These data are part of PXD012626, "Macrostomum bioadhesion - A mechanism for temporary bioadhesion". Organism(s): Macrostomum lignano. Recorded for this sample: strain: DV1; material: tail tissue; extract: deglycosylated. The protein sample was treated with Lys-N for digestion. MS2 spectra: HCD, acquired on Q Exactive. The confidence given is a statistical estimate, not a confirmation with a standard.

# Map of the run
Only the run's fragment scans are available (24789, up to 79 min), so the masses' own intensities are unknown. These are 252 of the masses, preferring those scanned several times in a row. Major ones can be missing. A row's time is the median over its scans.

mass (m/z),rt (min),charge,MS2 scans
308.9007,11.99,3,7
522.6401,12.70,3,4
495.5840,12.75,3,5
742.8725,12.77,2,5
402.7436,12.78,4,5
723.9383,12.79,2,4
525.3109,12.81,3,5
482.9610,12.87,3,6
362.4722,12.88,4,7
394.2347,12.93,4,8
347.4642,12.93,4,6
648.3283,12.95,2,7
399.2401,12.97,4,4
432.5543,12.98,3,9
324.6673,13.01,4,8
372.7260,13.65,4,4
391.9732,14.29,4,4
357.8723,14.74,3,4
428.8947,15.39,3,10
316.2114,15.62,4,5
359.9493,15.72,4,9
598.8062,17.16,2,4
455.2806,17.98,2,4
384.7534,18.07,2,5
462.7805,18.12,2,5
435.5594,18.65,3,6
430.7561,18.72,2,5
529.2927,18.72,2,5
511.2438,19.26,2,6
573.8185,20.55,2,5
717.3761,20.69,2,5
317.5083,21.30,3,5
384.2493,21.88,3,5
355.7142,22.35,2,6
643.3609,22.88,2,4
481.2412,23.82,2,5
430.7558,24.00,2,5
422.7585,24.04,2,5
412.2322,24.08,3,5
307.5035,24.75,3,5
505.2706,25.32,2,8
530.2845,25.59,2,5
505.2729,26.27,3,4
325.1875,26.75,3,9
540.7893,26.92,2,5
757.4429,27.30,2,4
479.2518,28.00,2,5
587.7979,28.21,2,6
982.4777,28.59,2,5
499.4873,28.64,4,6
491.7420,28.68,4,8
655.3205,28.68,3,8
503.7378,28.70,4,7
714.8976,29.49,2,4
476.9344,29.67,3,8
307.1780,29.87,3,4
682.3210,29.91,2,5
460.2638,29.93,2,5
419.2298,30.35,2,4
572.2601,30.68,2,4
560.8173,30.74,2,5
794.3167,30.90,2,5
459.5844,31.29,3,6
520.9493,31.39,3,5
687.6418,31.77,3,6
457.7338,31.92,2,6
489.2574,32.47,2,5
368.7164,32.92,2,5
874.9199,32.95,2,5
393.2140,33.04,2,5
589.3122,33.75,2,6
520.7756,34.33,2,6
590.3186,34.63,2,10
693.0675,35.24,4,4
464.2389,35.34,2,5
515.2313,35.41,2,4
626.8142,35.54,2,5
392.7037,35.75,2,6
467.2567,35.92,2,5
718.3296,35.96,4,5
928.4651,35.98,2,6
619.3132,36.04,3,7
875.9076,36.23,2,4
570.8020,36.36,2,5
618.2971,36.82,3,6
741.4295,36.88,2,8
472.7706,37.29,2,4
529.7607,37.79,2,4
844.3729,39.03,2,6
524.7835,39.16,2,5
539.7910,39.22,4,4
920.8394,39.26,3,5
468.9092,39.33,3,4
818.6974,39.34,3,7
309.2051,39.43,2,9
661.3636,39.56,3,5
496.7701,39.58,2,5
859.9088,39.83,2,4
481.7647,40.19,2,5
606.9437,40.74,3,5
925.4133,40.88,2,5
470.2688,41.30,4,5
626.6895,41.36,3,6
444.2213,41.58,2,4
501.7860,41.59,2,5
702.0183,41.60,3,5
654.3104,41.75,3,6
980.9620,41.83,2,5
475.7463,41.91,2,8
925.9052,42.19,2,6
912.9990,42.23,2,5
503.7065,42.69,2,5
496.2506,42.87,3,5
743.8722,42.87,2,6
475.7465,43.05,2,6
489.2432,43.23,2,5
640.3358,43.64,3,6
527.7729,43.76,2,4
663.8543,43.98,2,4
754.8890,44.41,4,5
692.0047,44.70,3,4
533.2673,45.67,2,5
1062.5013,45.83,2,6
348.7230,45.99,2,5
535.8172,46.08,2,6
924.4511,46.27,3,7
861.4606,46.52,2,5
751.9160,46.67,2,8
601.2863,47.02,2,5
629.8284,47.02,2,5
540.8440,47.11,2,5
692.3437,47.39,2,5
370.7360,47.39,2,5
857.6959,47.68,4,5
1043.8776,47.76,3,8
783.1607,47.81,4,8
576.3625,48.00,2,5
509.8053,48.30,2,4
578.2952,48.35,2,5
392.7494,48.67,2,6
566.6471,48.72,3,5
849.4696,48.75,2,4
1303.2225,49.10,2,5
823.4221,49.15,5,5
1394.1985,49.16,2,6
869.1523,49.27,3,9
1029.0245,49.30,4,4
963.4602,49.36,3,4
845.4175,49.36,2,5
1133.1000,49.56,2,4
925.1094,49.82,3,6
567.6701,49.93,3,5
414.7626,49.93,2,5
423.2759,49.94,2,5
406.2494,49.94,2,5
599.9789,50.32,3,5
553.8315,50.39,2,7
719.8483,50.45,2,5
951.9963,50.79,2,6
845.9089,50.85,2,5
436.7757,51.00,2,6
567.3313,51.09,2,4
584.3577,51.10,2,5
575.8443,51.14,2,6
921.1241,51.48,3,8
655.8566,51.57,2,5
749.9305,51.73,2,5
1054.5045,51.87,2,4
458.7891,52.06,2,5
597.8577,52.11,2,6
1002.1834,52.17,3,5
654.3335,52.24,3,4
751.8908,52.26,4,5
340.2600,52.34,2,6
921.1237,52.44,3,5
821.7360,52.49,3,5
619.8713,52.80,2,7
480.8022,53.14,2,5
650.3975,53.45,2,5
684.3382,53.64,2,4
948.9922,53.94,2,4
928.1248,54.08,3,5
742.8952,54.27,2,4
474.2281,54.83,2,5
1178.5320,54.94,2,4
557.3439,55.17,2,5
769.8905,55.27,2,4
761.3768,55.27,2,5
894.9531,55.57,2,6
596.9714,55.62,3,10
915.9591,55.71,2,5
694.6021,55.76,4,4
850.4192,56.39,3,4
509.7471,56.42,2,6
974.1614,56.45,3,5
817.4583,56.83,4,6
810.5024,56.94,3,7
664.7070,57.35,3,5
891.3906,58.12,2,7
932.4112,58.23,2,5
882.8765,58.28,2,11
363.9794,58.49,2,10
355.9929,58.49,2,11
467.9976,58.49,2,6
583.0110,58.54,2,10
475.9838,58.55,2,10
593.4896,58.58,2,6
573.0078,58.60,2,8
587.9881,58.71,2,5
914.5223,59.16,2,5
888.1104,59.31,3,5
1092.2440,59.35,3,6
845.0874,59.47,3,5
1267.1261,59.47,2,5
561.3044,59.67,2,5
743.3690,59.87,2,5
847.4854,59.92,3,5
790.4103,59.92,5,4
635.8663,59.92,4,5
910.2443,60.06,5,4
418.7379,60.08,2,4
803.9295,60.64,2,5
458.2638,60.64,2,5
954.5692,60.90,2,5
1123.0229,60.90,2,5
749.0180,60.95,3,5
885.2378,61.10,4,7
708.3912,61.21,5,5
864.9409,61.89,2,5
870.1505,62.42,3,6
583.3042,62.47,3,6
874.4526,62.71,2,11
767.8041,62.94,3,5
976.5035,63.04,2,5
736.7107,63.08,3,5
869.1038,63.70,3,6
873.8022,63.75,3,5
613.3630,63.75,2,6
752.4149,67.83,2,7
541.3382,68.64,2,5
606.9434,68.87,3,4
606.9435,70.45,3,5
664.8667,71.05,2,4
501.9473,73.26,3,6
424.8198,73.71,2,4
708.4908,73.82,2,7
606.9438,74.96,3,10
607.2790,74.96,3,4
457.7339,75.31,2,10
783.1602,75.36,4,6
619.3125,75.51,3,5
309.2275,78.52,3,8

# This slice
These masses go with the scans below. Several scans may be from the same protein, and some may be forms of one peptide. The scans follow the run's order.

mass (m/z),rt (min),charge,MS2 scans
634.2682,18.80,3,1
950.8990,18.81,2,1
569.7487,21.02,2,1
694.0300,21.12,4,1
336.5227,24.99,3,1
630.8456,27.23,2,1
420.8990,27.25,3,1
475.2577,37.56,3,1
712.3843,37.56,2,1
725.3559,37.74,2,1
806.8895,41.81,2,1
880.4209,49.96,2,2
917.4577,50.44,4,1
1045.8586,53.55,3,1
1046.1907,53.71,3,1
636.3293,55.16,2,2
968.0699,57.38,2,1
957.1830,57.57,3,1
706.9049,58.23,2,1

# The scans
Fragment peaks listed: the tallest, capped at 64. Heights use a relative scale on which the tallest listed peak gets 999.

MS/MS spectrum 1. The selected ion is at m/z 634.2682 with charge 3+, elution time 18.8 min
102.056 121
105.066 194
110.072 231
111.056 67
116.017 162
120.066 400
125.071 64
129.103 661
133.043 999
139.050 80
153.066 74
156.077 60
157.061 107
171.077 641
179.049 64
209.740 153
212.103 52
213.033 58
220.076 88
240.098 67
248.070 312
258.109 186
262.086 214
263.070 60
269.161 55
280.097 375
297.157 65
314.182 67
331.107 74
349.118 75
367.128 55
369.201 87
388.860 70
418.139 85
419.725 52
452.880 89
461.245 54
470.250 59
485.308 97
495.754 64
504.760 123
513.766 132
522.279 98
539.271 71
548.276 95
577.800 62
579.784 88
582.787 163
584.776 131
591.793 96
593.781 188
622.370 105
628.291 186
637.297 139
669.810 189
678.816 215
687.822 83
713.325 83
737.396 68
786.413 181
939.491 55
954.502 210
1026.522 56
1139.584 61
Fragment annotation:
120.066  y1 +T
280.097  y2 +C[Carbamidomethyl]
367.128  y3 +S
485.308  b5
622.370  b6 +H
737.396  b7 +N[Deamidated]
369.201  b7^2+
419.725  b8^2+ +T
939.491  b9 +T
470.250  b9^2+
1026.522  b10 +S
513.766  b10^2+
593.781  b11^2+ +C[Carbamidomethyl]
637.297  b12^2+ +S
687.822  b13^2+ +T
102.056  y1-18
262.086  y2-18
349.118  y3-18
461.245  b9-18^2+
504.760  b10-18^2+
584.776  b11-18^2+
628.291  b12-18^2+
678.816  b13-18^2+
110.072  immonium H
133.043  immonium C(cam)
Candidate peptides: {"KGSVIHN[Deamidated]TTSC[Carbamidomethyl]STC[Carbamidomethyl]SC[Carbamidomethyl]T": "confident"}
From: SCO-spondin (BOX15_Mlig000138g1, A0A267FNX5)

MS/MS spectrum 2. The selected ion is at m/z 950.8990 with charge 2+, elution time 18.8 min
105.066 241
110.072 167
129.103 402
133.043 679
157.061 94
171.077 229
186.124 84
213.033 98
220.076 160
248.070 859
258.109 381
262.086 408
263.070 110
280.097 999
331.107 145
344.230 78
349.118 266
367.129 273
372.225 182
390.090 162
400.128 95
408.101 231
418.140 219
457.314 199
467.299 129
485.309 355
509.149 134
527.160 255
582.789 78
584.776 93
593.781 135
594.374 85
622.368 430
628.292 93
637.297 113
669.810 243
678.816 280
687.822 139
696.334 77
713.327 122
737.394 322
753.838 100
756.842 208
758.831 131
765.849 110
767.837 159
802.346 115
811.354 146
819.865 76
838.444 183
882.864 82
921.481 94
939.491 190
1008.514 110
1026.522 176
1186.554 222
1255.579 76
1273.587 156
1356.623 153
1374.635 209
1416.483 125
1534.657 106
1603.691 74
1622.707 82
Same neutral mass as scan 1, at another charge and at about the same time. Shared peaks include scan 1's b7, b9, b10, b11^2+, b12^2+, b13^2+, y2 and y3.
Fragment annotation:
280.097  y2 +C[Carbamidomethyl]T
367.129  y3 +S
527.160  y4 +C[Carbamidomethyl]
1416.483  y12
186.124  b2 +KG
372.225  b4 +SV
485.309  b5 +I
622.368  b6 +H
737.394  b7 +N[Deamidated]
838.444  b8 +T
939.491  b9 +T
1026.522  b10 +S
1186.554  b11 +C[Carbamidomethyl]
593.781  b11^2+
1273.587  b12 +S
637.297  b12^2+
1374.635  b13 +T
687.822  b13^2+
1534.657  b14 +C[Carbamidomethyl]
767.837  b14^2+
811.354  b15^2+ +S
262.086  y2-18
349.118  y3-18
509.149  y4-18
467.299  b5-18
921.481  b9-18
1008.514  b10-18
584.776  b11-18^2+
1255.579  b12-18
628.292  b12-18^2+
1356.623  b13-18
678.816  b13-18^2+
758.831  b14-18^2+
1603.691  b15-18
802.346  b15-18^2+
344.230  a4
457.314  a5
594.374  a6
220.076  int(SC[Carbamidomethyl]-28)
248.070  int(SC[Carbamidomethyl])
390.090  int(C[Carbamidomethyl]SC[Carbamidomethyl]-18)
408.101  int(C[Carbamidomethyl]SC[Carbamidomethyl])
110.072  immonium H
133.043  immonium C(cam)
Candidate peptides: {"KGSVIHN[Deamidated]TTSC[Carbamidomethyl]STC[Carbamidomethyl]SC[Carbamidomethyl]T": "confident"}
From: SCO-spondin (BOX15_Mlig000138g1, A0A267FNX5)

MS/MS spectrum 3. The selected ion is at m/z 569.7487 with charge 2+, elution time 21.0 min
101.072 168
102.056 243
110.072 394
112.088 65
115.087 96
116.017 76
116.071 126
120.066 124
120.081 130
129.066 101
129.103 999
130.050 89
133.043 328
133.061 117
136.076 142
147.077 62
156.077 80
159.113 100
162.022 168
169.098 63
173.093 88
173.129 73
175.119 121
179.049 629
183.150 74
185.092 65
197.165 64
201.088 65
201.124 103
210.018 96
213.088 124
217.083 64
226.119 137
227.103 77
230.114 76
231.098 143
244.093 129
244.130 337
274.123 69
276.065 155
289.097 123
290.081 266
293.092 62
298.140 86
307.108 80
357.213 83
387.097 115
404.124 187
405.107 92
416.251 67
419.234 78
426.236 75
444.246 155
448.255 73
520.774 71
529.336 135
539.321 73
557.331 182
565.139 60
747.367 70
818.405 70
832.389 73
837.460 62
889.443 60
Fragment annotation:
179.049  y1 +C[Carbamidomethyl]
307.108  y2 +Q
244.130  b2 +KD
444.246  b4 +TV
557.331  b5 +I
832.389  b7 +C[Carbamidomethyl]D
289.097  y2-18
290.081  y2-17
404.124  y3-18
405.107  y3-17
565.139  y4-17
226.119  b2-18
227.103  b2-17
426.236  b4-18
539.321  b5-18
416.251  a4
529.336  a5
101.072  immonium Q
133.043  immonium C(cam)
Candidate peptides: {"KDTVIC[Carbamidomethyl]DQC[Carbamidomethyl]": "confident"}
From: SCO-spondin (BOX15_Mlig000138g1, A0A267FNX5)

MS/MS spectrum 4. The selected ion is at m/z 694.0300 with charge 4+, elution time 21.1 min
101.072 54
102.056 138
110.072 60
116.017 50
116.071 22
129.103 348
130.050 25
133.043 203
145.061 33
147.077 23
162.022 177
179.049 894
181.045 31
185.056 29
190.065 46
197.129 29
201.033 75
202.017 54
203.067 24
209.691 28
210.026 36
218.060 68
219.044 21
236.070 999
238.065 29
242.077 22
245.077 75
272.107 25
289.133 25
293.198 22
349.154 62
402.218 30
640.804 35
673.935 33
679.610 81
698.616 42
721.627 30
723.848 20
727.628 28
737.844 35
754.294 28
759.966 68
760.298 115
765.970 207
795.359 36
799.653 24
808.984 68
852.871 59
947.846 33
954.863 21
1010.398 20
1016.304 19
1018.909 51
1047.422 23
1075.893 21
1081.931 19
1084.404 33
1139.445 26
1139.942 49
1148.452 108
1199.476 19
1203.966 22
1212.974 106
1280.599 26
Fragment annotation:
179.049  y1 +C[Carbamidomethyl]
236.070  y2 +G
349.154  y3 +I
289.133  b2 +KC[Carbamidomethyl]
402.218  b3 +I
1280.599  b10
640.804  b10^2+
737.844  b12^2+ +GH
795.359  b13^2+ +D
852.871  b14^2+ +D
1018.909  b17^2+ +C[Carbamidomethyl]GD
679.610  b17^3+
1047.422  b18^2+ +G
698.616  b18^3+
727.628  b19^3+ +S
1148.452  b20^2+ +D
765.970  b20^3+
1212.974  b21^2+ +E
808.984  b21^3+
218.060  y2-18
272.107  b2-17
1010.398  b17-17^2+
1081.931  b19-18^2+
1139.445  b20-18^2+
1139.942  b20-17^2+
1203.966  b21-18^2+
145.061  int(GS)
185.056  int(SD-18)
203.067  int(SD)
245.077  int(DE)
102.056  immonium E
110.072  immonium H
133.043  immonium C(cam)
Candidate peptides: {"KC[Carbamidomethyl]IPRVNHC[Carbamidomethyl]DGHDDC[Carbamidomethyl]GDGSDEIGC[Carbamidomethyl]": "confident"}
From: SCO-spondin (BOX15_Mlig000138g1, A0A267FNX5)

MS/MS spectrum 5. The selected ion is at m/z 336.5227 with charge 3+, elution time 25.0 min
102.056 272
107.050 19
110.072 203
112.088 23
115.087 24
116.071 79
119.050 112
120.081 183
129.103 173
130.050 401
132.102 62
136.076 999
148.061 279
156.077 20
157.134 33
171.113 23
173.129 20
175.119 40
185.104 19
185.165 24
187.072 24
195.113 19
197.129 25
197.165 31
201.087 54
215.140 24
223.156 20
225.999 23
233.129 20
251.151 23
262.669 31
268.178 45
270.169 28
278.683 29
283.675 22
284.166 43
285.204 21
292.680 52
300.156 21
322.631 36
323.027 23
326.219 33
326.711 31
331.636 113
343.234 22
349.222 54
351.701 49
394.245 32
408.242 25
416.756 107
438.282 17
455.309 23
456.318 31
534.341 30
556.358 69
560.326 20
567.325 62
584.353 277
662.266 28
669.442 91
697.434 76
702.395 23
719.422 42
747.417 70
Fragment annotation:
148.061  y1 +E
285.204  b2 +KR
455.309  b4 +LG
584.353  b5 +E
292.680  b5^2+
697.434  b6 +L
349.222  b6^2+
130.050  y1-18
268.178  b2-17
438.282  b4-17
567.325  b5-17
283.675  b5-18^2+
284.166  b5-17^2+
556.358  a5
669.442  a6
171.113  int(LG)
187.072  int(GE)
300.156  int(LGE)
102.056  immonium E
112.088  immonium R-17
136.076  immonium Y
Candidate peptides: {"KRLGELYE": "confident"}
From: Glucose-6-phosphate isomerase (BOX15_Mlig031053g1, A0A267GYV6)

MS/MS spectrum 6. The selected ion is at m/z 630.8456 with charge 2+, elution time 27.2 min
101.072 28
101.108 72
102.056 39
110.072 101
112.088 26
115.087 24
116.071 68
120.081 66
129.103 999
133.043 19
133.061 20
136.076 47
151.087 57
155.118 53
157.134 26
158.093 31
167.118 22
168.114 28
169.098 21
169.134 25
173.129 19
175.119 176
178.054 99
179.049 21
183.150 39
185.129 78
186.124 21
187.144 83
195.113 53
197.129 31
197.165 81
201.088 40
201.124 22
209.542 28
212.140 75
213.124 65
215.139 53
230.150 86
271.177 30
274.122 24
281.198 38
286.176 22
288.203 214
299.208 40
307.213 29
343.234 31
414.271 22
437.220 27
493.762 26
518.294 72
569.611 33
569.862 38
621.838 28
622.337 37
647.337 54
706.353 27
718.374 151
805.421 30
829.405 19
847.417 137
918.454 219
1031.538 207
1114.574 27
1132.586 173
Fragment annotation:
175.119  y1 +R
288.203  y2 +L
518.294  y4 +TE
647.337  y5 +E
718.374  y6 +A
847.417  y7 +E
918.454  y8 +A
1031.538  y9 +L
1132.586  y10 +T
230.150  b2 +KT
343.234  b3 +L
414.271  b4 +A
158.093  y1-17
271.177  y2-17
829.405  y7-18
1114.574  y10-18
212.140  b2-18
213.124  b2-17
101.108  a1
621.838  precursor-18^2+
622.337  precursor-17^2+
157.134  int(LA-28)
185.129  int(LA)
187.144  int(TL-28)
197.129  int(TL-18)
201.088  int(AE)
215.139  int(TL)
286.176  int(TLA)
102.056  immonium E
112.088  immonium R-17
Candidate peptides: {"KTLAEAETELR": "confident"}
From: Glucose-6-phosphate isomerase (BOX15_Mlig031053g1, A0A267GYV6)

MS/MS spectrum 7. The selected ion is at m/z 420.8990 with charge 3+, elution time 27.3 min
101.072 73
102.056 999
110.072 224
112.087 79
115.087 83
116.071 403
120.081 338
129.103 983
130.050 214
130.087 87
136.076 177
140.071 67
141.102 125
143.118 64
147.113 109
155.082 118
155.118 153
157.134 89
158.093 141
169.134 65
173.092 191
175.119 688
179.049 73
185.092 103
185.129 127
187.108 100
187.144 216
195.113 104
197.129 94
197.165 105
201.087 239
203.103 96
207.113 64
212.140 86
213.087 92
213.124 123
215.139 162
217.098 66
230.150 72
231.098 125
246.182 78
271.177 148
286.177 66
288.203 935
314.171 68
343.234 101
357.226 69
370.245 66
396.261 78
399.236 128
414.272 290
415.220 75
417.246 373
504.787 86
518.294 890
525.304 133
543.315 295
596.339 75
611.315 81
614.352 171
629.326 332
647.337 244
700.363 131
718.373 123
The same neutral mass as scan 6, in a different charge state and at about the same time. The peaks in common include that scan's b2, b3, b4, y1, y2, y4, y5 and y6.
Fragment annotation:
175.119  y1 +R
288.203  y2 +L
417.246  y3 +E
518.294  y4 +T
647.337  y5 +E
718.373  y6 +A
230.150  b2 +KT
343.234  b3 +L
414.272  b4 +A
543.315  b5 +E
614.352  b6 +A
158.093  y1-17
271.177  y2-17
399.236  y3-18
629.326  y5-18
700.363  y6-18
212.140  b2-18
213.124  b2-17
396.261  b4-18
525.304  b5-18
596.339  b6-18
415.220  precursor-17^3+
157.134  int(LA-28)
173.092  int(AE-28)
185.129  int(LA)
187.144  int(TL-28)
197.129  int(TL-18)
201.087  int(AE)
203.103  int(ET-28)
213.087  int(ET-18)
215.139  int(TL)
231.098  int(ET)
286.177  int(TLA)
314.171  int(LAE)
102.056  immonium E
112.087  immonium R-17
Candidate peptides: {"KTLAEAETELR": "confident"}
From: Glucose-6-phosphate isomerase (BOX15_Mlig031053g1, A0A267GYV6)

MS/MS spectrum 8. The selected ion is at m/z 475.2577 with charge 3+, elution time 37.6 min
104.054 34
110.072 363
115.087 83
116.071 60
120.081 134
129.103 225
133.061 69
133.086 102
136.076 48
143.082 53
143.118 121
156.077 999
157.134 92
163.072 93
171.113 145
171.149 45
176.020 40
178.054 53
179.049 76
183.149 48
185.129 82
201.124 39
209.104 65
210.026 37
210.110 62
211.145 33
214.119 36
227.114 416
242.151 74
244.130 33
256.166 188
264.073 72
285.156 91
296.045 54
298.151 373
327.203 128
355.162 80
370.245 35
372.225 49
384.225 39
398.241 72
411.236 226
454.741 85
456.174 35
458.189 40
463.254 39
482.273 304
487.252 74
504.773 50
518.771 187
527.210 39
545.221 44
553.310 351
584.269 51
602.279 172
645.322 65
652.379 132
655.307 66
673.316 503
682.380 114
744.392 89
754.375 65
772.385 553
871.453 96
Fragment annotation:
156.077  y1 +H
227.114  y2 +A
298.151  y3 +A
411.236  y4 +I
482.273  y5 +A
553.310  y6 +A
652.379  y7 +V
372.225  b4
487.252  b5 +D
244.130  b5^2+
602.279  b6 +D
673.316  b7 +A
772.385  b8 +V
871.453  b9 +V
209.104  y2-18
584.269  b6-18
655.307  b7-18
754.375  b8-18
645.322  a7
744.392  a8
115.087  int(AA-28)
143.082  int(AA)
143.118  int(AV-28)
157.134  int(AI-28)
171.113  int(AV)
185.129  int(AI)
242.151  int(VAA)
256.166  int(AAI)
327.203  int(AAIA)
110.072  immonium H
Candidate peptides: {"KSGVDDAVVAAIAAH": "confident"}
From: Glucose-6-phosphate isomerase (BOX15_Mlig031053g1, A0A267GYV6)

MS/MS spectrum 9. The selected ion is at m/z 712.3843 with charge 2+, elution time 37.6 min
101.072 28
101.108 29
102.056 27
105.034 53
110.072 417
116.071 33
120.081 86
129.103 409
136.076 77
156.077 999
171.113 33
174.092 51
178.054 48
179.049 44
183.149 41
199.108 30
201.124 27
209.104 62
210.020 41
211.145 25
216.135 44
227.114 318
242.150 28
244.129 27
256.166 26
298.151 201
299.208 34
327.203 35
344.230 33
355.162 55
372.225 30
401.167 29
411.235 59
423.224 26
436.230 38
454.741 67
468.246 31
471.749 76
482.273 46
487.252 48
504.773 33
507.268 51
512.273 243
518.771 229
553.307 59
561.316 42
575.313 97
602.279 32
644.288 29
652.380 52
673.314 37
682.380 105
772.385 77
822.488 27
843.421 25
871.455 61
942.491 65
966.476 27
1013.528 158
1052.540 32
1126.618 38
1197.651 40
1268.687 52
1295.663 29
Same neutral mass as scan 8, at another charge and at about the same time. Recurring here: scan 8's b9, y1, y2, y3, y4, y5, y6 and y7.
Fragment annotation:
156.077  y1 +H
227.114  y2 +A
298.151  y3 +A
411.235  y4 +I
482.273  y5 +A
553.307  y6 +A
652.380  y7 +V
822.488  y9 +AV
1052.540  y11 +DD
1295.663  y14 +SGV
216.135  b2 +KS
372.225  b4 +GV
487.252  b5 +D
602.279  b6 +D
673.314  b7 +A
772.385  b8 +V
871.455  b9 +V
436.230  b9^2+
942.491  b10 +A
471.749  b10^2+
1013.528  b11 +A
507.268  b11^2+
1126.618  b12 +I
1197.651  b13 +A
1268.687  b14 +A
209.104  y2-18
199.108  b2-17
101.108  a1
344.230  a4
171.113  int(AV)
242.150  int(VAA)
244.129  int(SGV)
256.166  int(AAI)
327.203  int(AAIA)
401.167  int(VDDA)
110.072  immonium H
Candidate peptides: {"KSGVDDAVVAAIAAH": "confident"}
From: Glucose-6-phosphate isomerase (BOX15_Mlig031053g1, A0A267GYV6)

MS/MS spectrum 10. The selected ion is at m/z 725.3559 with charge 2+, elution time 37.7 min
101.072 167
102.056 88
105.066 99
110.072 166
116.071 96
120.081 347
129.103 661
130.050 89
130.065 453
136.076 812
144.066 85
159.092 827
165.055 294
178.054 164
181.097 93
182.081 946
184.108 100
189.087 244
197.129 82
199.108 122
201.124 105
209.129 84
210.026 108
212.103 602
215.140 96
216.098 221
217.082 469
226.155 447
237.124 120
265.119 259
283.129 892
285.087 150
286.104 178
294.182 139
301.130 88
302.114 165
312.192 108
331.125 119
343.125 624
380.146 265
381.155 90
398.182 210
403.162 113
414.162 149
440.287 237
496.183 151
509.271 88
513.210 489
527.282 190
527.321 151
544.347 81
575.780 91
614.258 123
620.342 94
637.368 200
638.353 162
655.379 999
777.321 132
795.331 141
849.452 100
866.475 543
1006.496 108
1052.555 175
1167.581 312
Fragment annotation:
182.081  y1 +Y
283.129  y2 +T
795.331  y6
226.155  b2 +KP
440.287  b4 +TL
527.321  b5 +S
655.379  b6 +Q
866.475  b8 +PN
1052.555  b9 +W
1167.581  b10 +D
265.119  y2-18
380.146  y3-18
777.321  y6-18
209.129  b2-17
637.368  b6-18
638.353  b6-17
849.452  b8-17
575.780  b10-17^2+
181.097  int(PT-18)
184.108  int(PN-28)
189.087  int(DT-28)
197.129  int(TL-18)
199.108  int(PT)
201.124  int(LS)
212.103  int(PN)
215.140  int(TL)
216.098  int(SQ)
217.082  int(DT)
294.182  int(PTL-18)
301.130  int(NW)
302.114  int(WD)
312.192  int(PTL)
398.182  int(PNW)
403.162  int(WDT)
513.210  int(PNWD)
527.282  int(PTLSQ)
614.258  int(PNWDT)
101.072  immonium Q
136.076  immonium Y
159.092  immonium W
Candidate peptides: {"KPTLSQPNWDTY": "confident"}
From: SCO-spondin (BOX15_Mlig000138g1, A0A267FNX5)

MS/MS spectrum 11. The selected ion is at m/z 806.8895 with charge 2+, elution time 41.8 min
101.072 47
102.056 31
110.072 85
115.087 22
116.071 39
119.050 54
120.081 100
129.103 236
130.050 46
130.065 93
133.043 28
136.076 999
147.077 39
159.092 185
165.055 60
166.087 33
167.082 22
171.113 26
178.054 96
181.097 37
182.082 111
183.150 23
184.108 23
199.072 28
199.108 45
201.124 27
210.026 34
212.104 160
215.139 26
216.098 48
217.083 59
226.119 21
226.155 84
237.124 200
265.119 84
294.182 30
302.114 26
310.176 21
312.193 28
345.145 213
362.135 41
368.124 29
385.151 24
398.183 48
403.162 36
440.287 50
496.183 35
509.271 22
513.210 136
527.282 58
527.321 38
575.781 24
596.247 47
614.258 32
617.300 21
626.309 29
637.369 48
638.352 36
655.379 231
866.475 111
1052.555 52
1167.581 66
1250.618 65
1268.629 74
Compared with scan 10, the neutral mass is about 163.07 Da heavier. Shared peaks include that scan's b2, b4, b5, b6, b8, b9, b10 and y1.
Fragment annotation:
182.082  y1 +Y
345.145  y2 +Y
226.155  b2 +KP
440.287  b4 +TL
527.321  b5 +S
655.379  b6 +Q
866.475  b8 +PN
1052.555  b9 +W
1167.581  b10 +D
1268.629  b11 +T
310.176  b3-17
637.369  b6-18
638.352  b6-17
575.781  b10-17^2+
1250.618  b11-18
626.309  b11-17^2+
171.113  int(PT-28)
181.097  int(PT-18)
184.108  int(PN-28)
199.072  int(DT-18)
199.108  int(PT)
201.124  int(LS)
212.104  int(PN)
215.139  int(TL)
216.098  int(SQ)
217.083  int(DT)
226.119  int(QP)
237.124  int(TY-28)
265.119  int(TY)
294.182  int(PTL-18)
302.114  int(WD)
312.193  int(PTL)
385.151  int(WDT-18)
398.183  int(PNW)
403.162  int(WDT)
513.210  int(PNWD)
527.282  int(PTLSQ)
614.258  int(PNWDT)
101.072  immonium Q
136.076  immonium Y
159.092  immonium W
Candidate peptides: {"KPTLSQPNWDTYY": "confident"}
From: SCO-spondin (BOX15_Mlig000138g1, A0A267FNX5)

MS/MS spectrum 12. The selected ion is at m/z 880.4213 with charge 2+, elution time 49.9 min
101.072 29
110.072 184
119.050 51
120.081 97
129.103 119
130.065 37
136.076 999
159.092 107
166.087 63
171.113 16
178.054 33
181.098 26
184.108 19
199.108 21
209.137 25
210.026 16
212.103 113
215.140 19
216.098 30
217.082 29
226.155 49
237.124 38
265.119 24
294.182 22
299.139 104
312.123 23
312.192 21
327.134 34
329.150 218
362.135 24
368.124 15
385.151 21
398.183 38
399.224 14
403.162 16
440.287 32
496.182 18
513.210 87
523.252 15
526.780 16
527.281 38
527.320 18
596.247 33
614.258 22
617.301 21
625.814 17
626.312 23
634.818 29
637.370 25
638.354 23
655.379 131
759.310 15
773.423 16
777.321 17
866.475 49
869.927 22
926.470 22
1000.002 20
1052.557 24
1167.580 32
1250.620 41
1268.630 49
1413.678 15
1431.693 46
Compared with scan 11, this peptide measures about 147.06 Da heavier. The peaks in common include scan 11's b2, b4, b5, b6, b8, b9, b10 and b11. Moved by the same mass: scan 11's y1 to 329.150 (y2 here).
Fragment annotation:
166.087  y1 +F
329.150  y2 +Y
226.155  b2 +KP
440.287  b4 +TL
527.320  b5 +S
655.379  b6 +Q
866.475  b8 +PN
1052.557  b9 +W
526.780  b9^2+
1167.580  b10 +D
1268.630  b11 +T
634.818  b11^2+
1431.693  b12 +Y
637.370  b6-18
638.354  b6-17
1250.620  b11-18
625.814  b11-18^2+
1413.678  b12-18
171.113  int(PT-28)
181.098  int(PT-18)
184.108  int(PN-28)
199.108  int(PT)
212.103  int(PN)
215.140  int(TL)
216.098  int(SQ)
217.082  int(DT)
237.124  int(TY-28)
265.119  int(TY)
294.182  int(PTL-18)
299.139  int(YY-28)
312.192  int(PTL)
327.134  int(YY)
385.151  int(WDT-18)
398.183  int(PNW)
399.224  int(PTLS)
403.162  int(WDT)
513.210  int(PNWD)
527.281  int(PTLSQ)
614.258  int(PNWDT)
777.321  int(PNWDTY)
101.072  immonium Q
120.081  immonium F
136.076  immonium Y
159.092  immonium W
626.312  b11-18^2+ 13C
Candidate peptides: {"KPTLSQPNWDTYYF": "confident"}
From: SCO-spondin (BOX15_Mlig000138g1, A0A267FNX5)

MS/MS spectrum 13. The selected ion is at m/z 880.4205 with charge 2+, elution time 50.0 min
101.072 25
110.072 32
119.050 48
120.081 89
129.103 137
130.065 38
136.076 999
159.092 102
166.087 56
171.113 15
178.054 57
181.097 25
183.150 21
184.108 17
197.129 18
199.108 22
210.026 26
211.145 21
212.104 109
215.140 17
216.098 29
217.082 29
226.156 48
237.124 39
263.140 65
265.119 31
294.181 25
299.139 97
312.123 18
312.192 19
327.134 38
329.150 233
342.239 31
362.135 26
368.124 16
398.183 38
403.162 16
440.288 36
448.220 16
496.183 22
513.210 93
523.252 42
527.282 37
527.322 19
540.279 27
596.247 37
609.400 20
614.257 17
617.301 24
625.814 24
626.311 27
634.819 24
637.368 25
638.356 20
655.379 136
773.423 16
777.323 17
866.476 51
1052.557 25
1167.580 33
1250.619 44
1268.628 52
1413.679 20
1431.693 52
Same precursor as scan 12 and at about the same time. Recurring here: scan 12's b8, b9, b10, b11, b11^2+, b12, y1 and y2.
Fragment annotation:
166.087  y1 +F
329.150  y2 +Y
226.156  b2 +KP
440.288  b4 +TL
527.322  b5 +S
655.379  b6 +Q
866.476  b8 +PN
1052.557  b9 +W
1167.580  b10 +D
1268.628  b11 +T
634.819  b11^2+
1431.693  b12 +Y
637.368  b6-18
638.356  b6-17
1250.619  b11-18
625.814  b11-18^2+
626.311  b11-17^2+
1413.679  b12-18
171.113  int(PT-28)
181.097  int(PT-18)
184.108  int(PN-28)
197.129  int(TL-18)
199.108  int(PT)
212.104  int(PN)
215.140  int(TL)
216.098  int(SQ)
217.082  int(DT)
237.124  int(TY-28)
265.119  int(TY)
294.181  int(PTL-18)
299.139  int(YY-28)
312.192  int(PTL)
327.134  int(YY)
398.183  int(PNW)
403.162  int(WDT)
513.210  int(PNWD)
527.282  int(PTLSQ)
614.257  int(PNWDT)
777.323  int(PNWDTY)
101.072  immonium Q
120.081  immonium F
136.076  immonium Y
159.092  immonium W
Candidate peptides: {"KPTLSQPNWDTYYF": "confident"}
From: SCO-spondin (BOX15_Mlig000138g1, A0A267FNX5)

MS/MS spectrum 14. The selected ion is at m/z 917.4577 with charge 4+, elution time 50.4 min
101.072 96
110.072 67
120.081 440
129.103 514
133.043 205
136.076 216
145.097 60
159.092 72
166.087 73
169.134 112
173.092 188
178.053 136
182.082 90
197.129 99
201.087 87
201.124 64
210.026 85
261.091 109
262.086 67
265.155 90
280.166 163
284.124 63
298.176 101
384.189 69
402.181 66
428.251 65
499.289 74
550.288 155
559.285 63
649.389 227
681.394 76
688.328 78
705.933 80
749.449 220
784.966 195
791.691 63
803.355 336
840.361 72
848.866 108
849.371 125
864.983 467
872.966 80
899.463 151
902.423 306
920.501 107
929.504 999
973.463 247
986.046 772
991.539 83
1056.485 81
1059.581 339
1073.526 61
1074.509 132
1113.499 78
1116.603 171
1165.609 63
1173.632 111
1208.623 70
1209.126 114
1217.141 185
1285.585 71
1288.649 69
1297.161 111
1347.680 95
Fragment annotation:
649.389  y12^2+
705.933  y13^2+ +I
749.449  y14^2+ +S
784.966  y15^2+ +A
864.983  y16^2+ +C[Carbamidomethyl]
929.504  y17^2+ +E
986.046  y18^2+ +I
1059.581  y19^2+ +F
1116.603  y20^2+ +N
1173.632  y21^2+ +N
1217.141  y22^2+ +S
1297.161  y23^2+ +C[Carbamidomethyl]
1347.680  y24^2+ +T
559.285  b6
688.328  b7 +E
803.355  b8 +D
402.181  b8^2+
902.423  b9 +V
973.463  b10 +A
1074.509  b11 +T
848.866  b16^2+
920.501  y17-18^2+
1208.623  y22-17^2+
1288.649  y23-17^2+
384.189  b4-17
840.361  b16-17^2+
145.097  int(AT-28)
173.092  int(AT)
201.087  int(AE)
201.124  int(SI)
262.086  int(TC[Carbamidomethyl])
101.072  immonium Q
120.081  immonium F
133.043  immonium C(cam)
849.371  b16^2+ 13C
1209.126  y22-17^2+ 13C
Candidate peptides: {"KSANSAEDVATC[Carbamidomethyl]SNNFIEC[Carbamidomethyl]ASIGGLGLQTNRIRI": "confident"}
From: SCO-spondin (BOX15_Mlig000138g1, A0A267FNX5)

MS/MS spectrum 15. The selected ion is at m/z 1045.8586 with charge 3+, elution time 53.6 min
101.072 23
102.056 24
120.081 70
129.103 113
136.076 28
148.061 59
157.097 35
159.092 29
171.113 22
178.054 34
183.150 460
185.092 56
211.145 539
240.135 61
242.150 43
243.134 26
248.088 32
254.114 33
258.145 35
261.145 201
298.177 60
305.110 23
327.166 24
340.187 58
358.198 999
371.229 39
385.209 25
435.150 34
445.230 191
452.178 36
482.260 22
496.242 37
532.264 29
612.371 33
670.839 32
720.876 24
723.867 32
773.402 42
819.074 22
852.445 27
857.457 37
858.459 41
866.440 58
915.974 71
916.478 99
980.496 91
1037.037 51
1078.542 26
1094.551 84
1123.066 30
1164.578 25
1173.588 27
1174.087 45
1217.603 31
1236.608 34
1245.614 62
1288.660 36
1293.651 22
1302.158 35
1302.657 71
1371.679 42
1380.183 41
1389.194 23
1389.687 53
Fragment annotation:
148.061  y1 +E
261.145  y2 +L
358.198  y3 +P
445.230  y4 +S
532.264  y5 +S
258.145  b2 +KE
371.229  b3 +L
612.371  b5 +QL
1078.542  b9
723.867  b12^2+ +PRD
773.402  b13^2+ +V
866.440  b14^2+ +W
915.974  b15^2+ +V
980.496  b16^2+ +E
1037.037  b17^2+ +L
1094.551  b18^2+ +D
1123.066  b19^2+ +G
1173.588  b20^2+ +T
1245.614  b22^2+ +SG
1302.158  b23^2+ +L
1389.194  b25^2+ +SS
243.134  y2-18
340.187  y3-18
240.135  b2-18
482.260  b4-17
298.177  b5-17^2+
1164.578  b20-18^2+
1236.608  b22-18^2+
1293.651  b23-17^2+
1380.183  b25-18^2+
157.097  int(SP-28)
171.113  int(GL)
183.150  int(PL-28)
185.092  int(SP)
211.145  int(PL)
242.150  int(LQ)
385.209  int(LSSP)
101.072  immonium Q
102.056  immonium E
136.076  immonium Y
159.092  immonium W
916.478  b15^2+ 13C
1174.087  b20^2+ 13C
1302.657  b23^2+ 13C
1389.687  b25^2+ 13C
Candidate peptides: {"KELQLSESYPRDVWVELDGTSGLSSPLE via the M+1 peak": "confident"}
From: SCO-spondin (BOX15_Mlig000138g1, A0A267FNX5)

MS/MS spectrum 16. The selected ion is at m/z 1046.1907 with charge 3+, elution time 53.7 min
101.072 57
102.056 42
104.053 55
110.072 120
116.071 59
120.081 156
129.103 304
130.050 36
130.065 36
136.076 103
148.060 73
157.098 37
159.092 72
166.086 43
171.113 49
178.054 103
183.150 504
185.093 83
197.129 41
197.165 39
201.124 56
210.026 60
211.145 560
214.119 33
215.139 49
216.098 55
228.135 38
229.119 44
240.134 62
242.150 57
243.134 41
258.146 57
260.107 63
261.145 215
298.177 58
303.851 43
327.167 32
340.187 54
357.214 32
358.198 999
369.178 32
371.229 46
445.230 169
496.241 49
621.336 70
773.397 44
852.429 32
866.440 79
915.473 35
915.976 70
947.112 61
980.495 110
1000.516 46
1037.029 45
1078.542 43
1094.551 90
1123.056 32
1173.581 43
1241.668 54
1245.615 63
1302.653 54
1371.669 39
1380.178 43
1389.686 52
Fragment annotation:
148.060  y1 +E
261.145  y2 +L
358.198  y3 +P
445.230  y4 +S
258.146  b2 +KE
371.229  b3 +L
915.473  b8
1078.542  b9 +Y
773.397  b13^2+
866.440  b14^2+ +W
915.976  b15^2+ +V
980.495  b16^2+ +E
1037.029  b17^2+ +L
1094.551  b18^2+ +D
1123.056  b19^2+ +G
1173.581  b20^2+ +T
1245.615  b22^2+ +SG
130.050  y1-18
243.134  y2-18
340.187  y3-18
240.134  b2-18
298.177  b5-17^2+
1380.178  b25-18^2+
157.098  int(SP-28)
171.113  int(GL)
183.150  int(PL-28)
185.093  int(SP)
201.124  int(LS)
211.145  int(PL)
229.119  int(VE)
242.150  int(LQ)
101.072  immonium Q
102.056  immonium E
136.076  immonium Y
159.092  immonium W
Candidate peptides: {"KELQLSESYPRDVWVELDGTSGLSSPLE via the M+2 peak": "confident"}
From: SCO-spondin (BOX15_Mlig000138g1, A0A267FNX5)

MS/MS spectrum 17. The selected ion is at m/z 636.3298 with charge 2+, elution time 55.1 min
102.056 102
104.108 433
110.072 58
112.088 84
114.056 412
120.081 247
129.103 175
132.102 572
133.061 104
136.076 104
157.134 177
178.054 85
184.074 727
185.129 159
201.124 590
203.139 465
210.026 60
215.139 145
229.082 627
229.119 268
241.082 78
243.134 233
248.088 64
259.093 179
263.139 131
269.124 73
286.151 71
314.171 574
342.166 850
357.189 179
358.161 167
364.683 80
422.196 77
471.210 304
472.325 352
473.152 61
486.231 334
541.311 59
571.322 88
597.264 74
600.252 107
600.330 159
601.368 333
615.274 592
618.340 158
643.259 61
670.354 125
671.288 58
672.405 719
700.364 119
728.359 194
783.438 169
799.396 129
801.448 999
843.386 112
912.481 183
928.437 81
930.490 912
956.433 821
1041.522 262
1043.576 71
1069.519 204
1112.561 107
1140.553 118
Fragment annotation:
132.102  y1 +L
203.139  y2 +A
472.325  y4 +RI
601.368  y5 +E
672.405  y6 +A
801.448  y7 +E
930.490  y8 +E
1043.576  y9 +L
114.056  b1 +[Acetyl]-A
229.082  b2 +D
342.166  b3 +L
471.210  b4 +E
600.252  b5 +E
671.288  b6 +A
956.433  b8 +ER
1069.519  b9 +I
1140.553  b10 +A
185.129  y2-18
783.438  y7-18
912.481  y8-18
314.171  a3
928.437  a8
1041.522  a9
1112.561  a10
201.124  int(DL-28)
215.139  int(LE-28)
229.119  int(DL)
241.082  int(EE-18)
243.134  int(LE)
259.093  int(EE)
286.151  int(ER)
357.189  int(AER)
358.161  int(DLE)
486.231  int(EAER)
102.056  immonium E
112.088  immonium R-17
Candidate peptides: {"[Acetyl]-ADLEEAERIAL": "confident"}
From: Methyltransf_25 domain-containing protein (A0A1I8ITJ9)

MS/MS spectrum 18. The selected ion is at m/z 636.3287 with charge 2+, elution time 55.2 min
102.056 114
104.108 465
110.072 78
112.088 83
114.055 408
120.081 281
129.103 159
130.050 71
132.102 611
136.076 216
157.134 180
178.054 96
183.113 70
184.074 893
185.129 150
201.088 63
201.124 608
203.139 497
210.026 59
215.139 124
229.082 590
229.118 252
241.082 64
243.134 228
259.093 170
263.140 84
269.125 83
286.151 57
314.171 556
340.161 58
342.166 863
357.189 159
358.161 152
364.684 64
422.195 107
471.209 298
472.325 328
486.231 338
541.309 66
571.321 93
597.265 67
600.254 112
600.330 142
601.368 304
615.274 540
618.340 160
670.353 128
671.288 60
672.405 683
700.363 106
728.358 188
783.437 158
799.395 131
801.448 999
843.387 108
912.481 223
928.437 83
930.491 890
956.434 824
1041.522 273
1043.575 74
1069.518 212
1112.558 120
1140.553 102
The same precursor as scan 17 and at about the same time. The peaks in common include scan 17's y1, y2, y4, y5, y6, y7, y8 and y9.
Fragment annotation:
132.102  y1 +L
203.139  y2 +A
472.325  y4 +RI
601.368  y5 +E
672.405  y6 +A
801.448  y7 +E
930.491  y8 +E
1043.575  y9 +L
114.055  b1 +[Acetyl]-A
229.082  b2 +D
342.166  b3 +L
471.209  b4 +E
600.254  b5 +E
671.288  b6 +A
956.434  b8 +ER
1069.518  b9 +I
1140.553  b10 +A
185.129  y2-18
783.437  y7-18
912.481  y8-18
201.088  a2
314.171  a3
928.437  a8
1041.522  a9
1112.558  a10
201.124  int(DL-28)
215.139  int(LE-28)
229.118  int(DL)
241.082  int(EE-18)
243.134  int(LE)
259.093  int(EE)
286.151  int(ER)
357.189  int(AER)
358.161  int(DLE)
486.231  int(EAER)
102.056  immonium E
112.088  immonium R-17
Candidate peptides: {"[Acetyl]-ADLEEAERIAL": "confident"}
From: Methyltransf_25 domain-containing protein (A0A1I8ITJ9)

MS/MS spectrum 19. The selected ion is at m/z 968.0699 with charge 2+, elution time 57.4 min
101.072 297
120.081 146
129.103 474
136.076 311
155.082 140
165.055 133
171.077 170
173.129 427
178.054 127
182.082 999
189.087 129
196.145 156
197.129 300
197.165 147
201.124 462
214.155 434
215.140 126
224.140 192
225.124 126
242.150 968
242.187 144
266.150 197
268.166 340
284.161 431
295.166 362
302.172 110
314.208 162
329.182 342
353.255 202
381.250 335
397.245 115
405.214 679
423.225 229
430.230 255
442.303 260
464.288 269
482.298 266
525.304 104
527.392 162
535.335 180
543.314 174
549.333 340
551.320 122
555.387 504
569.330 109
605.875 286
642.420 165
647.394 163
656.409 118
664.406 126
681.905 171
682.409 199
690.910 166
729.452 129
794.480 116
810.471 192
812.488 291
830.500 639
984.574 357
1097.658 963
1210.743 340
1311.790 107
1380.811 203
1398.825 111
Fragment annotation:
182.082  y1 +Y
295.166  y2 +L
423.225  y3 +Q
242.187  b2 +KL
442.303  b4 +SI
555.387  b5 +I
642.420  b6 +S
729.452  b7 +S
830.500  b8 +T
984.574  b10 +PG
1097.658  b11 +L
549.333  b11^2+
1210.743  b12 +I
605.875  b12^2+
1311.790  b13 +T
1398.825  b14 +S
405.214  y3-18
812.488  b8-18
647.394  b13-18^2+
1380.811  b14-18
690.910  b14-18^2+
527.392  a5
155.082  int(PG)
171.077  int(ST-18)
173.129  int(LS-28)
189.087  int(ST)
197.129  int(IT-18)
201.124  int(LS)
214.155  int(IQ-28)
215.140  int(IT)
242.150  int(IQ)
268.166  int(PGL)
284.161  int(ITS-18)
302.172  int(ITS)
314.208  int(LSI)
329.182  int(SIQ)
381.250  int(PGLI)
430.230  int(TSIQ)
482.298  int(PGLIT)
569.330  int(PGLITS)
101.072  immonium Q
136.076  immonium Y
Candidate peptides: {"KLSIISSTPGLITSIQLY via the M+1 peak": "confident"}
From: SCO-spondin (BOX15_Mlig000138g1, A0A267FNX5)

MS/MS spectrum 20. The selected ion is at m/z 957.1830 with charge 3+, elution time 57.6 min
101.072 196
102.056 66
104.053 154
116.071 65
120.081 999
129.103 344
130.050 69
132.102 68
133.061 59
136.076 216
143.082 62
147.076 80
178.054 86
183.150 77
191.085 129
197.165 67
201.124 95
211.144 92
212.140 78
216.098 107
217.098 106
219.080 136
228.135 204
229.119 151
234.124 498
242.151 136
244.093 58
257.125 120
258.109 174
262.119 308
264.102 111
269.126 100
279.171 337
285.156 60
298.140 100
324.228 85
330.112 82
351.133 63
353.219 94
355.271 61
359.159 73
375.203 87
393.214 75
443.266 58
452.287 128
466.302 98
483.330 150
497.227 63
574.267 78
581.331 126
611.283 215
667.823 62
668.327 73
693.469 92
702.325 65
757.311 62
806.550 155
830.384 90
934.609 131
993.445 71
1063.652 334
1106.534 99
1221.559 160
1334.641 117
Fragment annotation:
132.102  y1 +I
279.171  y2 +F
393.214  y3 +N
355.271  b3 +KIL
483.330  b4 +Q
693.469  b6 +PL
806.550  b7 +L
934.609  b8 +Q
1063.652  b9 +E
375.203  y3-18
466.302  b4-17
269.126  int(PGN)
285.156  int(NGL)
324.228  int(PLL)
452.287  int(ILQP)
581.331  int(PLLQE)
101.072  immonium Q
102.056  immonium E
120.081  immonium F
Candidate peptides: {"KILQPLLQEPGNTGSQDASTNGLINFI via the M+1 peak": "leaning", "KILQPLLQEPGNTGSQDASTN[Deamidated]GLINFI": "doubtful"}
From: Glucose-6-phosphate isomerase (BOX15_Mlig031053g1, A0A267GYV6)

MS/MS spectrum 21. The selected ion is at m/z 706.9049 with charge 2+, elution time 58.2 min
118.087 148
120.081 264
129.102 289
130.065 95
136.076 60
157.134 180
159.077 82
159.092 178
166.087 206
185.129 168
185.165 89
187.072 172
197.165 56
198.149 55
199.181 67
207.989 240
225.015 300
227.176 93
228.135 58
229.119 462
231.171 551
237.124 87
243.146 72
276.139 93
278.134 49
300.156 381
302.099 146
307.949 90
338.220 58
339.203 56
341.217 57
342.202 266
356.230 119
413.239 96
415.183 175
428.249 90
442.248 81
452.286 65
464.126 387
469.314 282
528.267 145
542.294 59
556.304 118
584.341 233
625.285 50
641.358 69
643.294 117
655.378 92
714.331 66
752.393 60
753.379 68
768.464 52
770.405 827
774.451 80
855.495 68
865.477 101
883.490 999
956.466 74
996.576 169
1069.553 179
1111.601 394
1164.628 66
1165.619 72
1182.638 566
Fragment annotation:
118.087  y1 +V
231.171  y2 +L
243.146  b2 +KN
356.230  b3 +L
469.314  b4 +I
584.341  b5 +D
641.358  b6 +G
770.405  b7 +E
883.490  b8 +I
442.248  b8^2+
996.576  b9 +L
1111.601  b10 +D
556.304  b10^2+
1182.638  b11 +A
338.220  b3-18
339.203  b3-17
452.286  b4-17
752.393  b7-18
753.379  b7-17
865.477  b8-18
1164.628  b11-18
1165.619  b11-17
855.495  a8
157.134  int(AL-28)
159.077  int(GE-28)
185.129  int(AL)
187.072  int(GE)
199.181  int(LI-28)
227.176  int(LI)
228.135  int(NL)
229.119  int(ID)
300.156  int(GEI)
302.099  int(DGE)
341.217  int(NLI)
342.202  int(LID)
413.239  int(GEIL)
415.183  int(IDGE)
Candidate peptides: {"KNLIDGEILDALV": "confident"}
From: Glucose-6-phosphate isomerase (BOX15_Mlig031053g1, A0A267GYV6)

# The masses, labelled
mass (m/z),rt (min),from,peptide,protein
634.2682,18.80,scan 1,KGSVIHN[Deamidated]TTSC[Carbamidomethyl]STC[Carbamidomethyl]SC[Carbamidomethyl]T,SCO-spondin (A0A267FNX5)
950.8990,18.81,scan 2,KGSVIHN[Deamidated]TTSC[Carbamidomethyl]STC[Carbamidomethyl]SC[Carbamidomethyl]T,SCO-spondin (A0A267FNX5)
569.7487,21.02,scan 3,KDTVIC[Carbamidomethyl]DQC[Carbamidomethyl],SCO-spondin (A0A267FNX5)
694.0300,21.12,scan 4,KC[Carbamidomethyl]IPRVNHC[Carbamidomethyl]DGHDDC[Carbamidomethyl]GDGSDEIGC[Carbamidomethyl],SCO-spondin (A0A267FNX5)
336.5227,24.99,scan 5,KRLGELYE,Glucose-6-phosphate isomerase (A0A267GYV6)
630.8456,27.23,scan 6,KTLAEAETELR,Glucose-6-phosphate isomerase (A0A267GYV6)
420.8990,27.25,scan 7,KTLAEAETELR,Glucose-6-phosphate isomerase (A0A267GYV6)
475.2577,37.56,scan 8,KSGVDDAVVAAIAAH,Glucose-6-phosphate isomerase (A0A267GYV6)
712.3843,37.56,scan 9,KSGVDDAVVAAIAAH,Glucose-6-phosphate isomerase (A0A267GYV6)
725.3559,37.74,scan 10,KPTLSQPNWDTY,SCO-spondin (A0A267FNX5)
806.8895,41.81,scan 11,KPTLSQPNWDTYY,SCO-spondin (A0A267FNX5)
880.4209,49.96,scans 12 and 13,KPTLSQPNWDTYYF,SCO-spondin (A0A267FNX5)
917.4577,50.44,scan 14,KSANSAEDVATC[Carbamidomethyl]SNNFIEC[Carbamidomethyl]ASIGGLGLQTNRIRI,SCO-spondin (A0A267FNX5)
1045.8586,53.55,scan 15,KELQLSESYPRDVWVELDGTSGLSSPLE via the M+1 peak,SCO-spondin (A0A267FNX5)
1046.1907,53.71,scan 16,KELQLSESYPRDVWVELDGTSGLSSPLE via the M+2 peak,SCO-spondin (A0A267FNX5)
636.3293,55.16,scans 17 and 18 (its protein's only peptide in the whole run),[Acetyl]-ADLEEAERIAL,Methyltransf_25 domain-containing protein (A0A1I8ITJ9) (rests on one peptide)
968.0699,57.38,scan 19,KLSIISSTPGLITSIQLY via the M+1 peak,SCO-spondin (A0A267FNX5)
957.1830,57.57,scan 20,KILQPLLQEPGNTGSQDASTNGLINFI via the M+1 peak (uncertain),Glucose-6-phosphate isomerase (A0A267GYV6)
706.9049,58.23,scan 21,KNLIDGEILDALV,Glucose-6-phosphate isomerase (A0A267GYV6)

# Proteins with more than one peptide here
- Scans 1, 2, 3, 4, 10, 11, 12, 13, 14, 15, 16 and 19: 9 peptides of SCO-spondin (BOX15_Mlig000138g1, A0A267FNX5). These scans cover residues 1456-1472, 1626-1649, 1656-1664, 1871-1888, 1901-1934, 2675-2688 and 4160-4187 of its 5093 residues.
- Scans 5, 6, 7, 8, 9, 20 and 21: 5 peptides of Glucose-6-phosphate isomerase (BOX15_Mlig031053g1, A0A267GYV6). These scans cover residues 23-30, 69-81, 453-478 and 536-562 of its 568 residues.